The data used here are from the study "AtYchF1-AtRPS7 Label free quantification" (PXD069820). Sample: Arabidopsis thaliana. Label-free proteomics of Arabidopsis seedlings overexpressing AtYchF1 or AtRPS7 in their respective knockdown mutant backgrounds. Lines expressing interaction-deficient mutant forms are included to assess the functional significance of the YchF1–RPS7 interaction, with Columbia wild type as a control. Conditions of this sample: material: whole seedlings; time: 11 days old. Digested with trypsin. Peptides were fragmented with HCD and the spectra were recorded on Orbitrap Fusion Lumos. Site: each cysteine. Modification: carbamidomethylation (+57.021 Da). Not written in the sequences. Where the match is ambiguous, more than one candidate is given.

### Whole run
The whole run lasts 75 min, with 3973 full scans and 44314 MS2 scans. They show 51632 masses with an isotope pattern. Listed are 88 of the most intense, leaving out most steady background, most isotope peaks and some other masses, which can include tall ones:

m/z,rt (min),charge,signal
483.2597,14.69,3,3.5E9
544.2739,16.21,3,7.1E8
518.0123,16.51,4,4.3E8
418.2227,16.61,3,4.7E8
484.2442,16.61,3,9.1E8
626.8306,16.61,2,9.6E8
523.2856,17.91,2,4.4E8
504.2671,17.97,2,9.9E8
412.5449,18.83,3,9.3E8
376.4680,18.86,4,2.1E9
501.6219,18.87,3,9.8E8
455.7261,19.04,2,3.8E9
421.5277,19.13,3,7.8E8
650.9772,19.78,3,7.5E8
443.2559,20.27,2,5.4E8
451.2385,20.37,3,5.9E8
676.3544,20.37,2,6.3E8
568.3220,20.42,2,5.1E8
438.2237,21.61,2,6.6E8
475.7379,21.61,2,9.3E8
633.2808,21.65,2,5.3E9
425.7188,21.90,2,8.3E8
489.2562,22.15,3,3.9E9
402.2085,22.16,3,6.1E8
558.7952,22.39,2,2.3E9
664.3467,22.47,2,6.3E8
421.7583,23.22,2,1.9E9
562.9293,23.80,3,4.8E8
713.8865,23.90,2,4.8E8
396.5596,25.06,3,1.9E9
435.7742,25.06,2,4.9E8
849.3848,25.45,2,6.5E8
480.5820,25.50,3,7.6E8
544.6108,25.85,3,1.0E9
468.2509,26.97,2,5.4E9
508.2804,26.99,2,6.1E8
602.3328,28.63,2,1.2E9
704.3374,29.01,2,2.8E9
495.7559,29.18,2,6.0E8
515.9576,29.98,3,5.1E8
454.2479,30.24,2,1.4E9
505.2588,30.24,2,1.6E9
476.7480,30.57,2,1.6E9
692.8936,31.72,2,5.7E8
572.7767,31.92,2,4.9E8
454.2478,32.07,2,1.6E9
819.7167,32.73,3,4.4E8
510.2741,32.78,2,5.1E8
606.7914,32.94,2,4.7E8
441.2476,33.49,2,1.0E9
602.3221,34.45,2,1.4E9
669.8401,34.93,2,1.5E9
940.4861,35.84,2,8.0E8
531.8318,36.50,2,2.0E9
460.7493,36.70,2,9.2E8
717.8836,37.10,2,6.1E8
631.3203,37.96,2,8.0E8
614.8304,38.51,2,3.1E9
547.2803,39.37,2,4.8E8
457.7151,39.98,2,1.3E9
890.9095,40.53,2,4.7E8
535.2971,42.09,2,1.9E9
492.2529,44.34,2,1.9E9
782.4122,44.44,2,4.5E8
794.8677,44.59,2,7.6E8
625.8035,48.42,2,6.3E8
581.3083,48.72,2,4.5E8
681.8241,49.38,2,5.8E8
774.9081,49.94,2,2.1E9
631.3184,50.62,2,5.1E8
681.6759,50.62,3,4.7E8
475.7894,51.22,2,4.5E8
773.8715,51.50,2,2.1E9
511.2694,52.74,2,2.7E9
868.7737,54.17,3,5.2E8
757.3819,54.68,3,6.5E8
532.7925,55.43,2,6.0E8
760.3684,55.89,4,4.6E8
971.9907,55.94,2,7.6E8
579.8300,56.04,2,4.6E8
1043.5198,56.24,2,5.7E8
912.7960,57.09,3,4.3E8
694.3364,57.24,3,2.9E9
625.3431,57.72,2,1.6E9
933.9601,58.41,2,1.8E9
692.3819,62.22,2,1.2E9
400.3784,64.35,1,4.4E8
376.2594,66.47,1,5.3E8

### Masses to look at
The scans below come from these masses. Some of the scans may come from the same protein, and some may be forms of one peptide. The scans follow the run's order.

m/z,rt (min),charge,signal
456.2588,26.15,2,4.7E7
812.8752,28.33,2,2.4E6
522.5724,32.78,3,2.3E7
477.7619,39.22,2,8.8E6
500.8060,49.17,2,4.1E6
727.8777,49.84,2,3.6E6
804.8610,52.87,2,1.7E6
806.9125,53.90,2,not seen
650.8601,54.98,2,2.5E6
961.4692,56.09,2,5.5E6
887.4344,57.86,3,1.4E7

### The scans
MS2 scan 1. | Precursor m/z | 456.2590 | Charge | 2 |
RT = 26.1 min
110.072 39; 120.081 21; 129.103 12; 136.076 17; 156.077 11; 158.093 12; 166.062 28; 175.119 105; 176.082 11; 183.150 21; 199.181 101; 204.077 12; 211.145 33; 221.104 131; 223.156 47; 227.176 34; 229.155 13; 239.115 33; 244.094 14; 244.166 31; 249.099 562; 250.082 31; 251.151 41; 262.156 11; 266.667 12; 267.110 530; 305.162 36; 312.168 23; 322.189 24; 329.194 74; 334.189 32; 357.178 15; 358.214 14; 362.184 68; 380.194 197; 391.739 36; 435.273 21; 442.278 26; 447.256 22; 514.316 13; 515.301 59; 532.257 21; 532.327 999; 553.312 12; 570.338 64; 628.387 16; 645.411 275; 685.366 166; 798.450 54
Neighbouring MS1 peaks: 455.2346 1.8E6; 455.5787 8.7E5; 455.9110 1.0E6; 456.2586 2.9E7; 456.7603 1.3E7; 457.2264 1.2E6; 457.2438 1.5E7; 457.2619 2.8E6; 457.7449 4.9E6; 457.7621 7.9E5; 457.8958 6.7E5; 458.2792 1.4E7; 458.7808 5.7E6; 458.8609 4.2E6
Candidate: EHIPLFR
Estimated confidence: very high, 99%
Source protein: Protochlorophyllide reductase B, chloroplastic (PORB, P21218) (or a close relative)
Peaks accounted for:
mz,ion
532.33,y4
249.10,b2-18
267.11,b2
645.41,y5
380.19,b3
175.12,y1
362.18,b3-18
515.30,y4-17
223.16,internal HI-28
251.15,internal HI
110.07,immonium H
305.16,y2-17
391.74,y6^2
211.15,internal IP
239.12,a2
322.19,y2
447.26,p-18^2
183.15,internal IP-28
120.08,immonium F
435.27,y3
628.39,y5-17
358.21,internal PLF
514.32,y4-18
266.67,y4^2
158.09,y1-17

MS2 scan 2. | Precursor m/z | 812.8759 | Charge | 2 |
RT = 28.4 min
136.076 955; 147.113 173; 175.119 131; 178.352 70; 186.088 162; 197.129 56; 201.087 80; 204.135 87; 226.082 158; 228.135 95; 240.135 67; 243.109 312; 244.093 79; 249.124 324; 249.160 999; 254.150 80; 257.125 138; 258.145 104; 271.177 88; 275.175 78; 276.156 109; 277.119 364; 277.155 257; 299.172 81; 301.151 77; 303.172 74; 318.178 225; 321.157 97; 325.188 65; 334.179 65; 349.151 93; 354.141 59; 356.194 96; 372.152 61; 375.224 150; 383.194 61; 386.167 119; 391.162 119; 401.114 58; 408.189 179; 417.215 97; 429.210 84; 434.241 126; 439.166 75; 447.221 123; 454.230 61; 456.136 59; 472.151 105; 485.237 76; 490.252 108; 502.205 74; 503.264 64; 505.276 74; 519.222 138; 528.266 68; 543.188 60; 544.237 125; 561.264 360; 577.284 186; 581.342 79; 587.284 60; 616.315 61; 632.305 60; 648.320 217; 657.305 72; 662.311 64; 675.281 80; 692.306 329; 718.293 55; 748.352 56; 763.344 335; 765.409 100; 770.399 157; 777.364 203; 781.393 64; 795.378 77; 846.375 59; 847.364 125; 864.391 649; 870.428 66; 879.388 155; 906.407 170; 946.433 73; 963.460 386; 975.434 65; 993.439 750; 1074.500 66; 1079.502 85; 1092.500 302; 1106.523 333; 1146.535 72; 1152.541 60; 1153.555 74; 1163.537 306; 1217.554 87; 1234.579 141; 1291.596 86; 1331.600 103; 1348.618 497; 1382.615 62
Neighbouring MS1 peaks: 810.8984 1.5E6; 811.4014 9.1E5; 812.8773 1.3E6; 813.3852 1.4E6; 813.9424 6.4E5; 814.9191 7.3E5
Candidate: FENQLSEEASDVEK
Estimated confidence: high, 90%
Source protein: Protochlorophyllide reductase B, chloroplastic (PORB, P21218)
Peaks accounted for:
mz,ion
993.44,y9
1348.62,y12
277.12,b2
1106.52,y10
249.12,a2
648.32,y6
777.36,y7
577.28,y5
147.11,y1
906.41,y8
375.22,y3
1234.58,y11
519.22,b4
391.16,b3
276.16,y2
490.25,y4
258.15,y2-18
356.19,internal NQL
1217.55,y11-17
485.24,internal ENQL
975.43,y9-18
372.15,internal ENQ
632.31,b5
354.14,internal ENQ-18

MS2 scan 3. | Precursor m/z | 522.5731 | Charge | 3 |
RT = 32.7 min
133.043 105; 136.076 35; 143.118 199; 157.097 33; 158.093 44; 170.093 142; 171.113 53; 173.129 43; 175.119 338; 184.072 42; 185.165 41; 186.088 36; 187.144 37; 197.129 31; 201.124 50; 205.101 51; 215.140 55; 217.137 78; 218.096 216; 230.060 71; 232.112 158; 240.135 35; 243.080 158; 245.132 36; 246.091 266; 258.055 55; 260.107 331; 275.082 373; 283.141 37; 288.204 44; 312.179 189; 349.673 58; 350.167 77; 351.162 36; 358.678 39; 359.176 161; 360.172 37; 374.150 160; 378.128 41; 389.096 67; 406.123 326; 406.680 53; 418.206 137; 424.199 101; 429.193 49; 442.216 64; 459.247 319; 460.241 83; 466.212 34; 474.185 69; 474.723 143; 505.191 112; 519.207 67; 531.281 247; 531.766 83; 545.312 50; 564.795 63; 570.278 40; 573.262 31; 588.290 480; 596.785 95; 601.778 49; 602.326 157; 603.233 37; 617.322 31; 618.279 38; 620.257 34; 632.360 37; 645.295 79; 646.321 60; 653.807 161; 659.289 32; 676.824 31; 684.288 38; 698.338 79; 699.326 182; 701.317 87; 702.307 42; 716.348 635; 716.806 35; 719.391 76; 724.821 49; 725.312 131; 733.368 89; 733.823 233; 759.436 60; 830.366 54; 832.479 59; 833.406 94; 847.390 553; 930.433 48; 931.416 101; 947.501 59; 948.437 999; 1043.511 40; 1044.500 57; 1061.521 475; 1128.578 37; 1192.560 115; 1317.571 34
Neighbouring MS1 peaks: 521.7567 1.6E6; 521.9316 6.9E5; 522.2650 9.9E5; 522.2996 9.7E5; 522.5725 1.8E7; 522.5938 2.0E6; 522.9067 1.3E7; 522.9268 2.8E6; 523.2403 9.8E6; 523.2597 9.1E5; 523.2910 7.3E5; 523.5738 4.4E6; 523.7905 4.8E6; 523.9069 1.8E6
Candidate: VCNMLTMQEFHR
Estimated confidence: very high, 99%
Source protein: Protochlorophyllide reductase B, chloroplastic (PORB, P21218) (or a close relative)
Peaks accounted for:
mz,ion
948.44,y7
716.35,y5
847.39,y6
588.29,y4
1061.52,y8
275.08,internal CN
175.12,y1
260.11,b2
406.12,internal CNM
459.25,y3
246.09,internal NM
733.82,y11^2
218.10,internal NM-28
312.18,y2
699.33,y5-17
359.18,internal NML
653.81,y10^2
374.15,b3
232.11,a2
474.72,y7^2
725.31,y11-17^2
1192.56,y9
505.19,b4
133.04,immonium C(cam)
424.20,y6^2
931.42,y7-17
596.79,y9^2
701.32,b6-18
645.30,y10-17^2
698.34,y5-18
217.14,internal ML-28
350.17,y5-17^2
519.21,internal CNML
442.22,y3-17
349.67,y5-18^2
1044.50,y8-17
215.14,internal LT
830.37,y6-17
724.82,y11-18^2
930.43,y7-18
158.09,y1-17
570.28,y4-18
1043.51,y8-18
358.68,y5^2
618.28,b5
187.14,internal LT-28
245.13,internal ML
466.21,y7-17^2
197.13,internal LT-18

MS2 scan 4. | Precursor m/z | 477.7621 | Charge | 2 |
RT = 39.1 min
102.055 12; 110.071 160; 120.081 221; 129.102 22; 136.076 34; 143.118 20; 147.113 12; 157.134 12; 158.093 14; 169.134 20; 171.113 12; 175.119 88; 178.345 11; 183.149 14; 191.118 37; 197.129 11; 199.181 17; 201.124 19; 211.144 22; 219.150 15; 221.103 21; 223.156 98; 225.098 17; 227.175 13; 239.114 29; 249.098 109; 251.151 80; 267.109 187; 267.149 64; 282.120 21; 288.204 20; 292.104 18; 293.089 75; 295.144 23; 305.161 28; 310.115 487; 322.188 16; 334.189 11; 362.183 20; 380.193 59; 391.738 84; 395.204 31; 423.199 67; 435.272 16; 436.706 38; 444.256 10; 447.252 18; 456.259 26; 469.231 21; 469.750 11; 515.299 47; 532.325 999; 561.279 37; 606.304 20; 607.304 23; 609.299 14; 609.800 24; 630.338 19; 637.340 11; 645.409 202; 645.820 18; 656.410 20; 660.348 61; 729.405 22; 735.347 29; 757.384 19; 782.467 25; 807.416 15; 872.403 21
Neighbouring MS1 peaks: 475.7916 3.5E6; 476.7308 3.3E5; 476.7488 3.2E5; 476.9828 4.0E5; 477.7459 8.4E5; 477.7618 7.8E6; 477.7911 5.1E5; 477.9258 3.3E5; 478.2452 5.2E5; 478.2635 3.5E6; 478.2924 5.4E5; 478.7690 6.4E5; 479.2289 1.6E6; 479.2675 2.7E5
Relative to scan 1, this peptide measures about 43.01 Da heavier. The peaks in common include scan 1's y1, y2, y3, y4, y5 and y6^2. Shifted by that mass: that scan's b2 to 310.12, b3 to 423.20.
Candidate: (carb)-EHIPLFR
Estimated confidence: high, 90%
Source protein: Protochlorophyllide reductase B, chloroplastic (PORB, P21218) (or a close relative)
Peaks accounted for:
mz,ion
532.33,y4
310.12,b2
120.08,immonium F
645.41,y5
110.07,immonium H
223.16,internal HI-28
175.12,y1
391.74,y6^2
251.15,internal HI
423.20,b3
515.30,y4-17
395.20,a3
305.16,y2-17
782.47,y6
211.14,internal IP
282.12,a2
292.10,b2-18
322.19,y2
435.27,y3
183.15,internal IP-28
158.09,y1-17
102.06,immonium E

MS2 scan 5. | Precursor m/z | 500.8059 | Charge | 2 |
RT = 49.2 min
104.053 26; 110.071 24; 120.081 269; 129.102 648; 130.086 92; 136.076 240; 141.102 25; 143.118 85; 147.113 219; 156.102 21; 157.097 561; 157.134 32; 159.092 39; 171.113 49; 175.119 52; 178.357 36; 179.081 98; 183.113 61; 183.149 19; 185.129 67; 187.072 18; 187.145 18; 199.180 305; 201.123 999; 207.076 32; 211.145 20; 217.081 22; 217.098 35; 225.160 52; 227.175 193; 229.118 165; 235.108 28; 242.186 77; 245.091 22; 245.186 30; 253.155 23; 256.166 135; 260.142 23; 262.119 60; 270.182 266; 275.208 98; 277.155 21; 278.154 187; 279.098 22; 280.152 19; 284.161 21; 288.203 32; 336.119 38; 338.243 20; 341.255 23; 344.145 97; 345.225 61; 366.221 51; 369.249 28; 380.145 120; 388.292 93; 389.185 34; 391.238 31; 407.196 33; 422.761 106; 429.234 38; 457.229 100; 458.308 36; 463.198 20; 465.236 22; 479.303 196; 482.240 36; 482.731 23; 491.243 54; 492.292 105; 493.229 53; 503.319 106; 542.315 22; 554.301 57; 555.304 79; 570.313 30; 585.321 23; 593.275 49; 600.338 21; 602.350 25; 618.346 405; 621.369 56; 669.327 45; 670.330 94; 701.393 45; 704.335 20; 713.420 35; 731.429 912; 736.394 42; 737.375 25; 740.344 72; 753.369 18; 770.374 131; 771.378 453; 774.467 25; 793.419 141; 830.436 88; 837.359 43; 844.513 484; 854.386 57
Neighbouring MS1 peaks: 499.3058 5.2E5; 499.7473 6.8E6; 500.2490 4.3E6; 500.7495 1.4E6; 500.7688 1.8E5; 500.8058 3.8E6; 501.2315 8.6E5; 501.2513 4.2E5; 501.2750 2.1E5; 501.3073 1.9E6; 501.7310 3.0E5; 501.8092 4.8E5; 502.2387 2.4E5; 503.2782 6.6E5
Candidate: (carb)-LLLDDLKK
Estimated confidence: high, 85%
Source protein: Protochlorophyllide reductase B, chloroplastic (PORB, P21218) (or a close relative)
Peaks accounted for:
mz,ion
201.12,internal LD-28
731.43,y6
129.10,a1
157.10,b1
844.51,y7
618.35,y5
199.18,internal LL-28
270.18,b2
147.11,y1
227.18,internal LL
229.12,internal LD
503.32,y4
422.76,y7^2
492.29,p-17^2
457.23,internal LLDD
275.21,y2
344.15,internal LDD
388.29,y3
130.09,y1-17
242.19,a2
366.22,y6^2
713.42,y6-18
600.34,y5-18

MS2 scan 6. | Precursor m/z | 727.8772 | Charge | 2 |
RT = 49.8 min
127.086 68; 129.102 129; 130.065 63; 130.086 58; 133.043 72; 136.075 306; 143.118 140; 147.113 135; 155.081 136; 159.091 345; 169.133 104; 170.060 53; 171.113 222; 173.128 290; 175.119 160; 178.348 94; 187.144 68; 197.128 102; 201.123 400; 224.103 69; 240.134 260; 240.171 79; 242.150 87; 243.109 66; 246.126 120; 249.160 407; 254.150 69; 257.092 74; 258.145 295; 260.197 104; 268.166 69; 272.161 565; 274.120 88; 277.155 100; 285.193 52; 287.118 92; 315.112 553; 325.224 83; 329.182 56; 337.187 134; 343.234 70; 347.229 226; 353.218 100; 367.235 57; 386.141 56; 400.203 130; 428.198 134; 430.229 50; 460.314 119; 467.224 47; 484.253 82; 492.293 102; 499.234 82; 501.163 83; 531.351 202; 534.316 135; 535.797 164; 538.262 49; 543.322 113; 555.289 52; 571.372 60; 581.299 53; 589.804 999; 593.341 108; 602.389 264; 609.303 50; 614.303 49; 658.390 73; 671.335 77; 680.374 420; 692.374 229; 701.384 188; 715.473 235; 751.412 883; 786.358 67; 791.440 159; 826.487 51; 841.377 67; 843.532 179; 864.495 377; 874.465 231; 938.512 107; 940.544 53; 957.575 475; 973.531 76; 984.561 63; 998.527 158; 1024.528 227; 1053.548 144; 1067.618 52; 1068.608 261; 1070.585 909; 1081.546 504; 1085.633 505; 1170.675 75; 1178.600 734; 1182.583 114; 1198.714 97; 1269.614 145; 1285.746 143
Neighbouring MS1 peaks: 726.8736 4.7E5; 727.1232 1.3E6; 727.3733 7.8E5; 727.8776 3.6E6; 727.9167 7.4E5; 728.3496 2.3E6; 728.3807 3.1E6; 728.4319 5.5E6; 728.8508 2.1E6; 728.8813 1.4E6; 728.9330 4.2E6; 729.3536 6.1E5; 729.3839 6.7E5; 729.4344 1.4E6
Candidate: LYPGCIASTGLFR
Estimated confidence: very high, 99%
Source protein: Protochlorophyllide reductase B, chloroplastic (PORB, P21218)
Peaks accounted for:
mz,ion
589.80,y11^2
751.41,y7
1178.60,y11
272.16,internal IAS
315.11,internal PGC
1081.55,y10
680.37,y6
249.16,a2
864.50,y8
136.08,immonium Y
1024.53,y9
175.12,y1
428.20,internal PGCI
593.34,y5
492.29,y4
277.16,b2
499.23,internal PGCIA
671.34,y12^2
133.04,immonium C(cam)
254.15,internal IAS-18

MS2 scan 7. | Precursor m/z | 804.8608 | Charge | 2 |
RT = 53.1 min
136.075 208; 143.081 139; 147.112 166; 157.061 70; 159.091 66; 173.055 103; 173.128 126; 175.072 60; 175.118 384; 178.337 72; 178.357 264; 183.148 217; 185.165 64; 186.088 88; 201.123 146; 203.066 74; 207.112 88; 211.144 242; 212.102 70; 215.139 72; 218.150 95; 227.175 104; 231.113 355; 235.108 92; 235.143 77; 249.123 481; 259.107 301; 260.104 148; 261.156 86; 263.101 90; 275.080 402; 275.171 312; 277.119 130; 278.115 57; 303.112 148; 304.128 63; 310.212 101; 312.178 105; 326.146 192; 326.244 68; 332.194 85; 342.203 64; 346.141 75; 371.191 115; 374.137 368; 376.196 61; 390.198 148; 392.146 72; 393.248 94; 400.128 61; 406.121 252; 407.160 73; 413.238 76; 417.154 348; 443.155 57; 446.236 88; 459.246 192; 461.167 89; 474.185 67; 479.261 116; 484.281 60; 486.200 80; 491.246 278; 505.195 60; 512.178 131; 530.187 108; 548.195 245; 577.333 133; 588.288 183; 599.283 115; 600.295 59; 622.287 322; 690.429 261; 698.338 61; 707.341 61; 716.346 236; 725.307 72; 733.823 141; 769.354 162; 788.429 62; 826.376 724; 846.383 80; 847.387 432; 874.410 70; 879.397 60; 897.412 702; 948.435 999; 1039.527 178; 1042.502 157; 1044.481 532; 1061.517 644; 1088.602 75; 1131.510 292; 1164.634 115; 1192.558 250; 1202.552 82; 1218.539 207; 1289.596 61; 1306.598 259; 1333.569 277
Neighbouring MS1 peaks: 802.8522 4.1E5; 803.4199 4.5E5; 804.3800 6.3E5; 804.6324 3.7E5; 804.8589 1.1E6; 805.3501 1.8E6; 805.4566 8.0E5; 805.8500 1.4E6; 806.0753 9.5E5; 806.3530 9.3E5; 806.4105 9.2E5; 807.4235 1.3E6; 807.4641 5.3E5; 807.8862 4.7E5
Against scan 3, this peptide measures about 43.01 Da heavier. Recurring here: scan 3's y3, y4, y5, y6, y7, y8, y9 and y11^2. Moved by the same mass: that scan's b2 to 303.11, b3 to 417.15, b4 to 548.20.
Candidate: (carb)-VCNMLTMQEFHR
Estimated confidence: high, 85%
Source protein: Protochlorophyllide reductase B, chloroplastic (PORB, P21218) (or a close relative)
Peaks accounted for:
mz,ion
948.44,y7
1061.52,y8
847.39,y6
175.12,y1
417.15,b3
1306.60,y10
406.12,internal CNM
1192.56,y9
548.20,b4
716.35,y5
459.25,y3
588.29,y4
303.11,b2
733.82,y11^2
143.08,b1
530.19,b4-18
312.18,y2
725.31,y11-17^2
400.13,b3-17
698.34,y5-18

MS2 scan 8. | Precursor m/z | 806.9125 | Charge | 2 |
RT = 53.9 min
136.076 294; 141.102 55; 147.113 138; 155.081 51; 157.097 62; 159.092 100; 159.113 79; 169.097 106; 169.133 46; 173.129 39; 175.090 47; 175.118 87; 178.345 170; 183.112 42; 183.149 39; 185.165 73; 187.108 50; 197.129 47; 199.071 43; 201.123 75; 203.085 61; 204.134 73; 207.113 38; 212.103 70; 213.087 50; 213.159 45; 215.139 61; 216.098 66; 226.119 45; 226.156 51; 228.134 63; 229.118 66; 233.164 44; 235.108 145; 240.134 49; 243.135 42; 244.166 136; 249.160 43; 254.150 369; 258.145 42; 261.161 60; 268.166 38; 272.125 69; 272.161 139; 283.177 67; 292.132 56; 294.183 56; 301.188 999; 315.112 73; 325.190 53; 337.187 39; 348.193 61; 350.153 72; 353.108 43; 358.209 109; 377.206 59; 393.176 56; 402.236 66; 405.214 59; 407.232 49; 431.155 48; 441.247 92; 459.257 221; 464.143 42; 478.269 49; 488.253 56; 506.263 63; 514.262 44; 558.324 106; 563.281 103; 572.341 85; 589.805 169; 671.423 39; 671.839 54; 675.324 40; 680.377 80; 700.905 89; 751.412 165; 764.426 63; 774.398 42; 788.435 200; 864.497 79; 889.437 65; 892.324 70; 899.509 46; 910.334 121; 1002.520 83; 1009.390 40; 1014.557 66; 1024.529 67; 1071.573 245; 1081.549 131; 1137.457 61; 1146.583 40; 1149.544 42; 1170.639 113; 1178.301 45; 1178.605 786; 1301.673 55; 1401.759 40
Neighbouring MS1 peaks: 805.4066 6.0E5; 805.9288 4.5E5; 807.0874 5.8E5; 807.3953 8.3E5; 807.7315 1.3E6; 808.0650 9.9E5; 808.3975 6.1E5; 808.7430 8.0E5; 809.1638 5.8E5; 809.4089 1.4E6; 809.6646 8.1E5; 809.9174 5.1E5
Relative to scan 6, the neutral mass is about 158.07 Da heavier. Recurring here: that scan's y1, y6, y7, y8, y9, y10, y11 and y11^2.
Candidate: ASLYPGCIASTGLFR
Estimated confidence: very high, 99%
Source protein: Protochlorophyllide reductase B, chloroplastic (PORB, P21218)
Peaks accounted for:
mz,ion
1178.61,y11
254.15,b3-18
136.08,immonium Y
589.81,y11^2
751.41,y7
272.16,b3
244.17,a3
1081.55,y10
175.12,y1
680.38,y6
864.50,y8
315.11,internal PGC
1024.53,y9

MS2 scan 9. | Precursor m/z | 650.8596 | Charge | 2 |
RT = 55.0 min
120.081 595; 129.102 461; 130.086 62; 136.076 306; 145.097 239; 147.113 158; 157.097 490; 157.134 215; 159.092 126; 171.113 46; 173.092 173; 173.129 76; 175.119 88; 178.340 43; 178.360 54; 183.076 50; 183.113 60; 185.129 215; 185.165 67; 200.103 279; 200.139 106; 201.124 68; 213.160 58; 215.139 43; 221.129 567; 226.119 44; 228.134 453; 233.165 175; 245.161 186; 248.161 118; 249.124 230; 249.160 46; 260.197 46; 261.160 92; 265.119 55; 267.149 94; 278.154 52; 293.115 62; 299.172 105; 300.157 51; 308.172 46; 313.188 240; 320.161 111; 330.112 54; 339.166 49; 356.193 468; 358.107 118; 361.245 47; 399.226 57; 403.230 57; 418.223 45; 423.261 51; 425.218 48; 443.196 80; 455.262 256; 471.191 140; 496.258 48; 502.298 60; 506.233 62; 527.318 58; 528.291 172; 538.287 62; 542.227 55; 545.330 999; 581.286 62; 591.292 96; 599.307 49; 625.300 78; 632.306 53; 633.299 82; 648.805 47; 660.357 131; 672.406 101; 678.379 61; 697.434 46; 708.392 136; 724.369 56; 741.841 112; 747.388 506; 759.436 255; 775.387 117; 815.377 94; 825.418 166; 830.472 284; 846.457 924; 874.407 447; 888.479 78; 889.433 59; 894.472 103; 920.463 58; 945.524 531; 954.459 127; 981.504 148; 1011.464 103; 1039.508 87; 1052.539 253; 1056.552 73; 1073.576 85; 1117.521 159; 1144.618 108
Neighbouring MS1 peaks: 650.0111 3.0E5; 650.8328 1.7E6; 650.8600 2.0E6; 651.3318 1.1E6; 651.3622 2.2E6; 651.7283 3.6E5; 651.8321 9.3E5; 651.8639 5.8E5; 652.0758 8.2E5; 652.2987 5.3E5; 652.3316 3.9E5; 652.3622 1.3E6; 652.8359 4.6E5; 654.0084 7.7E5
Candidate: (carb)-LAQVVSDPSLTK
Estimated confidence: high, 90%
Source protein: Protochlorophyllide reductase B, chloroplastic (PORB, P21218)
Peaks accounted for:
mz,ion
545.33,y5
846.46,y8
945.52,y9
747.39,y7
157.10,b1
356.19,b3
129.10,a1
228.13,b2
455.26,b4
528.29,y10-18^2
147.11,y1
660.36,y6
248.16,y2
1144.62,y11
200.14,a2
299.17,internal AQV
1073.58,y10
1056.55,y10-17
130.09,y1-17
527.32,y5-18
399.23,internal PSLT
339.17,b3-17
361.25,y3

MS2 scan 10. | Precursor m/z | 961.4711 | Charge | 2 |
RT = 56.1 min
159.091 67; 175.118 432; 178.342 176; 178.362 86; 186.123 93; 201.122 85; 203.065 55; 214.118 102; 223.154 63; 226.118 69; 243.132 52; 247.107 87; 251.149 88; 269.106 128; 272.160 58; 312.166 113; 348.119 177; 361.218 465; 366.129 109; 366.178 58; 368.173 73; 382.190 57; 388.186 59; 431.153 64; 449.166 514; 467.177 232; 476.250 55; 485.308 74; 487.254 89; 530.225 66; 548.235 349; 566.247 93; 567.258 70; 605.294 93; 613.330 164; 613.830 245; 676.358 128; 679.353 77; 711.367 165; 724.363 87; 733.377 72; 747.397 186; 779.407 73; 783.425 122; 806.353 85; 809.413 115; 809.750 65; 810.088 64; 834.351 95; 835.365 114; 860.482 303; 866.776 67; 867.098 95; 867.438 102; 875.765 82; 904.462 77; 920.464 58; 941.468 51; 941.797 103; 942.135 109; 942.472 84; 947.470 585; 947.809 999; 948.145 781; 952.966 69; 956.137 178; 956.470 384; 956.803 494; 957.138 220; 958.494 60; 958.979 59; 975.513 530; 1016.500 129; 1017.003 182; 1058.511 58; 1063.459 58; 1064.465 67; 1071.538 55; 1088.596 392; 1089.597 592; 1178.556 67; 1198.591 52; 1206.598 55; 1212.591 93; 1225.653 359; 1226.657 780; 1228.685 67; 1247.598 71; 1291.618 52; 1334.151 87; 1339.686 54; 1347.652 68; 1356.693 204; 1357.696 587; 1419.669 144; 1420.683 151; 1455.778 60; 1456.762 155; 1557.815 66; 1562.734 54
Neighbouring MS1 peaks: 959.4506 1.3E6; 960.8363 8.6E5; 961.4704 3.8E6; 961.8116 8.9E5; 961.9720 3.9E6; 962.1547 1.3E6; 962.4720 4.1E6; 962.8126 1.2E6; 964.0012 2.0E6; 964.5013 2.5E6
Candidate: DSYTVMHLDLASLDSVR
Estimated confidence: very high, 99%
Source protein: Protochlorophyllide reductase B, chloroplastic (PORB, P21218) (or a close relative)
Peaks accounted for:
mz,ion
975.51,y9
449.17,b4-18
361.22,y3
175.12,y1
1088.60,y10
1225.65,y11
548.24,b5-18
860.48,y8
613.83,y11^2 M+1
467.18,b4
1356.69,y12
747.40,y7
348.12,b3-18
613.33,y11^2
676.36,y6
366.13,b3
834.35,b7
566.25,b5
806.35,a7
368.17,internal VMH
952.97,p-17^2
958.49,y9-17
1455.78,y13
366.18,internal HLD
272.16,internal LAS
382.19,internal MHL
203.07,b2
476.25,y4
1339.69,y12-17

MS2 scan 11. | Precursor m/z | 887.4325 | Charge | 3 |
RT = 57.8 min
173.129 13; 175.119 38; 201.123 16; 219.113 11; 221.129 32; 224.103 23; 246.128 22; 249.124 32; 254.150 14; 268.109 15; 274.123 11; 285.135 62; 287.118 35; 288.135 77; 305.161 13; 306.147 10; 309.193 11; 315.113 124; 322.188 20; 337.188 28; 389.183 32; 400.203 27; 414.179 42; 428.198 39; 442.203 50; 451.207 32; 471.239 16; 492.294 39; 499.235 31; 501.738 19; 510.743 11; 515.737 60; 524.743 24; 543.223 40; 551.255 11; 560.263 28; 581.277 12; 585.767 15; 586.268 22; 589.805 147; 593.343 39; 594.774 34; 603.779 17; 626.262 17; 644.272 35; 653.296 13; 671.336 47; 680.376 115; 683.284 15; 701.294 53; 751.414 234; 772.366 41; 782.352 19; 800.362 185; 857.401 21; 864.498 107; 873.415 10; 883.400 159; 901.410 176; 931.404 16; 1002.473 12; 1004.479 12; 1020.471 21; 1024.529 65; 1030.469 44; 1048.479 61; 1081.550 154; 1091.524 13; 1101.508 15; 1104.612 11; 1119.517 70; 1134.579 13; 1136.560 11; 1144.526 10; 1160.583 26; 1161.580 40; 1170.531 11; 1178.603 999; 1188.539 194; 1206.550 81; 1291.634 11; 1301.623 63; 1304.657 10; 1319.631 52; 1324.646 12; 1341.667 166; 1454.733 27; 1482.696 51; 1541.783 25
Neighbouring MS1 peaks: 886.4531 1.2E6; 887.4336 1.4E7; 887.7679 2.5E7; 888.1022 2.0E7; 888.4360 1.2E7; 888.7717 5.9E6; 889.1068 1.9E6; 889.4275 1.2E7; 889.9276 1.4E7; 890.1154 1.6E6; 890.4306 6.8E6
Relative to scan 8, the neutral mass is about 1047.47 Da heavier. Shared peaks include scan 8's y1, y6, y7, y8, y9, y10, y11 and y11^2. Moved by the same mass: that scan's b3 to 1319.63 (b12 here).
Candidate: FHEETGVTFASLYPGCIASTGLFR
Estimated confidence: very high, 99%
Source protein: Protochlorophyllide reductase B, chloroplastic (PORB, P21218)
Peaks accounted for:
mz,ion
1178.60,y11
751.41,y7
1188.54,b11-18
800.36,b7
901.41,b8
1341.67,y12
883.40,b8-18
1081.55,y10
589.81,y11^2
315.11,internal PGC
680.38,y6
864.50,y8
1206.55,b11
288.14,internal FAS-18
1119.52,b10
1024.53,y9
1301.62,b12-18
285.14,b2
1048.48,b9
515.74,b9-18^2
701.29,b6
1319.63,b12
1482.70,b13
442.20,b8-18^2
671.34,y12^2
1030.47,b9-18
414.18,b3
772.37,a7
543.22,b4
1161.58,y11-17
593.34,y5
492.29,y4
428.20,internal PGCI
175.12,y1
644.27,b5
594.77,b11-18^2
451.21,b8^2
249.12,internal TF
221.13,internal TF-28
499.24,internal PGCIA
560.26,b10^2
1160.58,y11-18
1541.78,y14
524.74,b9^2
586.27,internal PGCIAS
246.13,internal CI-28
322.19,y2
782.35,b7-18
626.26,b5-18
603.78,b11^2
201.12,internal VT
683.28,b6-18
1101.51,b10-18
173.13,internal VT-28
1091.52,a10
305.16,y2-17
1324.65,y12-17
551.26,b10-18^2
1291.63,a12
274.12,internal CI
219.11,internal FA
873.42,a8
306.15,internal FAS

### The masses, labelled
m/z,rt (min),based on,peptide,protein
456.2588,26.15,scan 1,EHIPLFR,PORB (or a close relative)
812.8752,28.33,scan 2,FENQLSEEASDVEK,PORB
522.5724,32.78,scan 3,VCNMLTMQEFHR,PORB (or a close relative)
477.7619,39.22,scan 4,(carb)-EHIPLFR,PORB (or a close relative)
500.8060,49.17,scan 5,(carb)-LLLDDLKK,PORB (or a close relative)
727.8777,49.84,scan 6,LYPGCIASTGLFR,PORB
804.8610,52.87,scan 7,(carb)-VCNMLTMQEFHR,PORB (or a close relative)
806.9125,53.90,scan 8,ASLYPGCIASTGLFR,PORB
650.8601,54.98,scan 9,(carb)-LAQVVSDPSLTK,PORB
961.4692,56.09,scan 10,DSYTVMHLDLASLDSVR,PORB (or a close relative)
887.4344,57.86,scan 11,FHEETGVTFASLYPGCIASTGLFR,PORB

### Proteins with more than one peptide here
- Scans 1, 2, 3, 4, 5, 6, 7, 8, 9, 10 and 11: 9 peptides of Protochlorophyllide reductase B, chloroplastic (PORB, P21218). These scans cover residues 138-154, 208-215, 281-292, 294-324, 348-359 and 373-386 of its 401 residues. 4 of the peptides could also come from a close relative.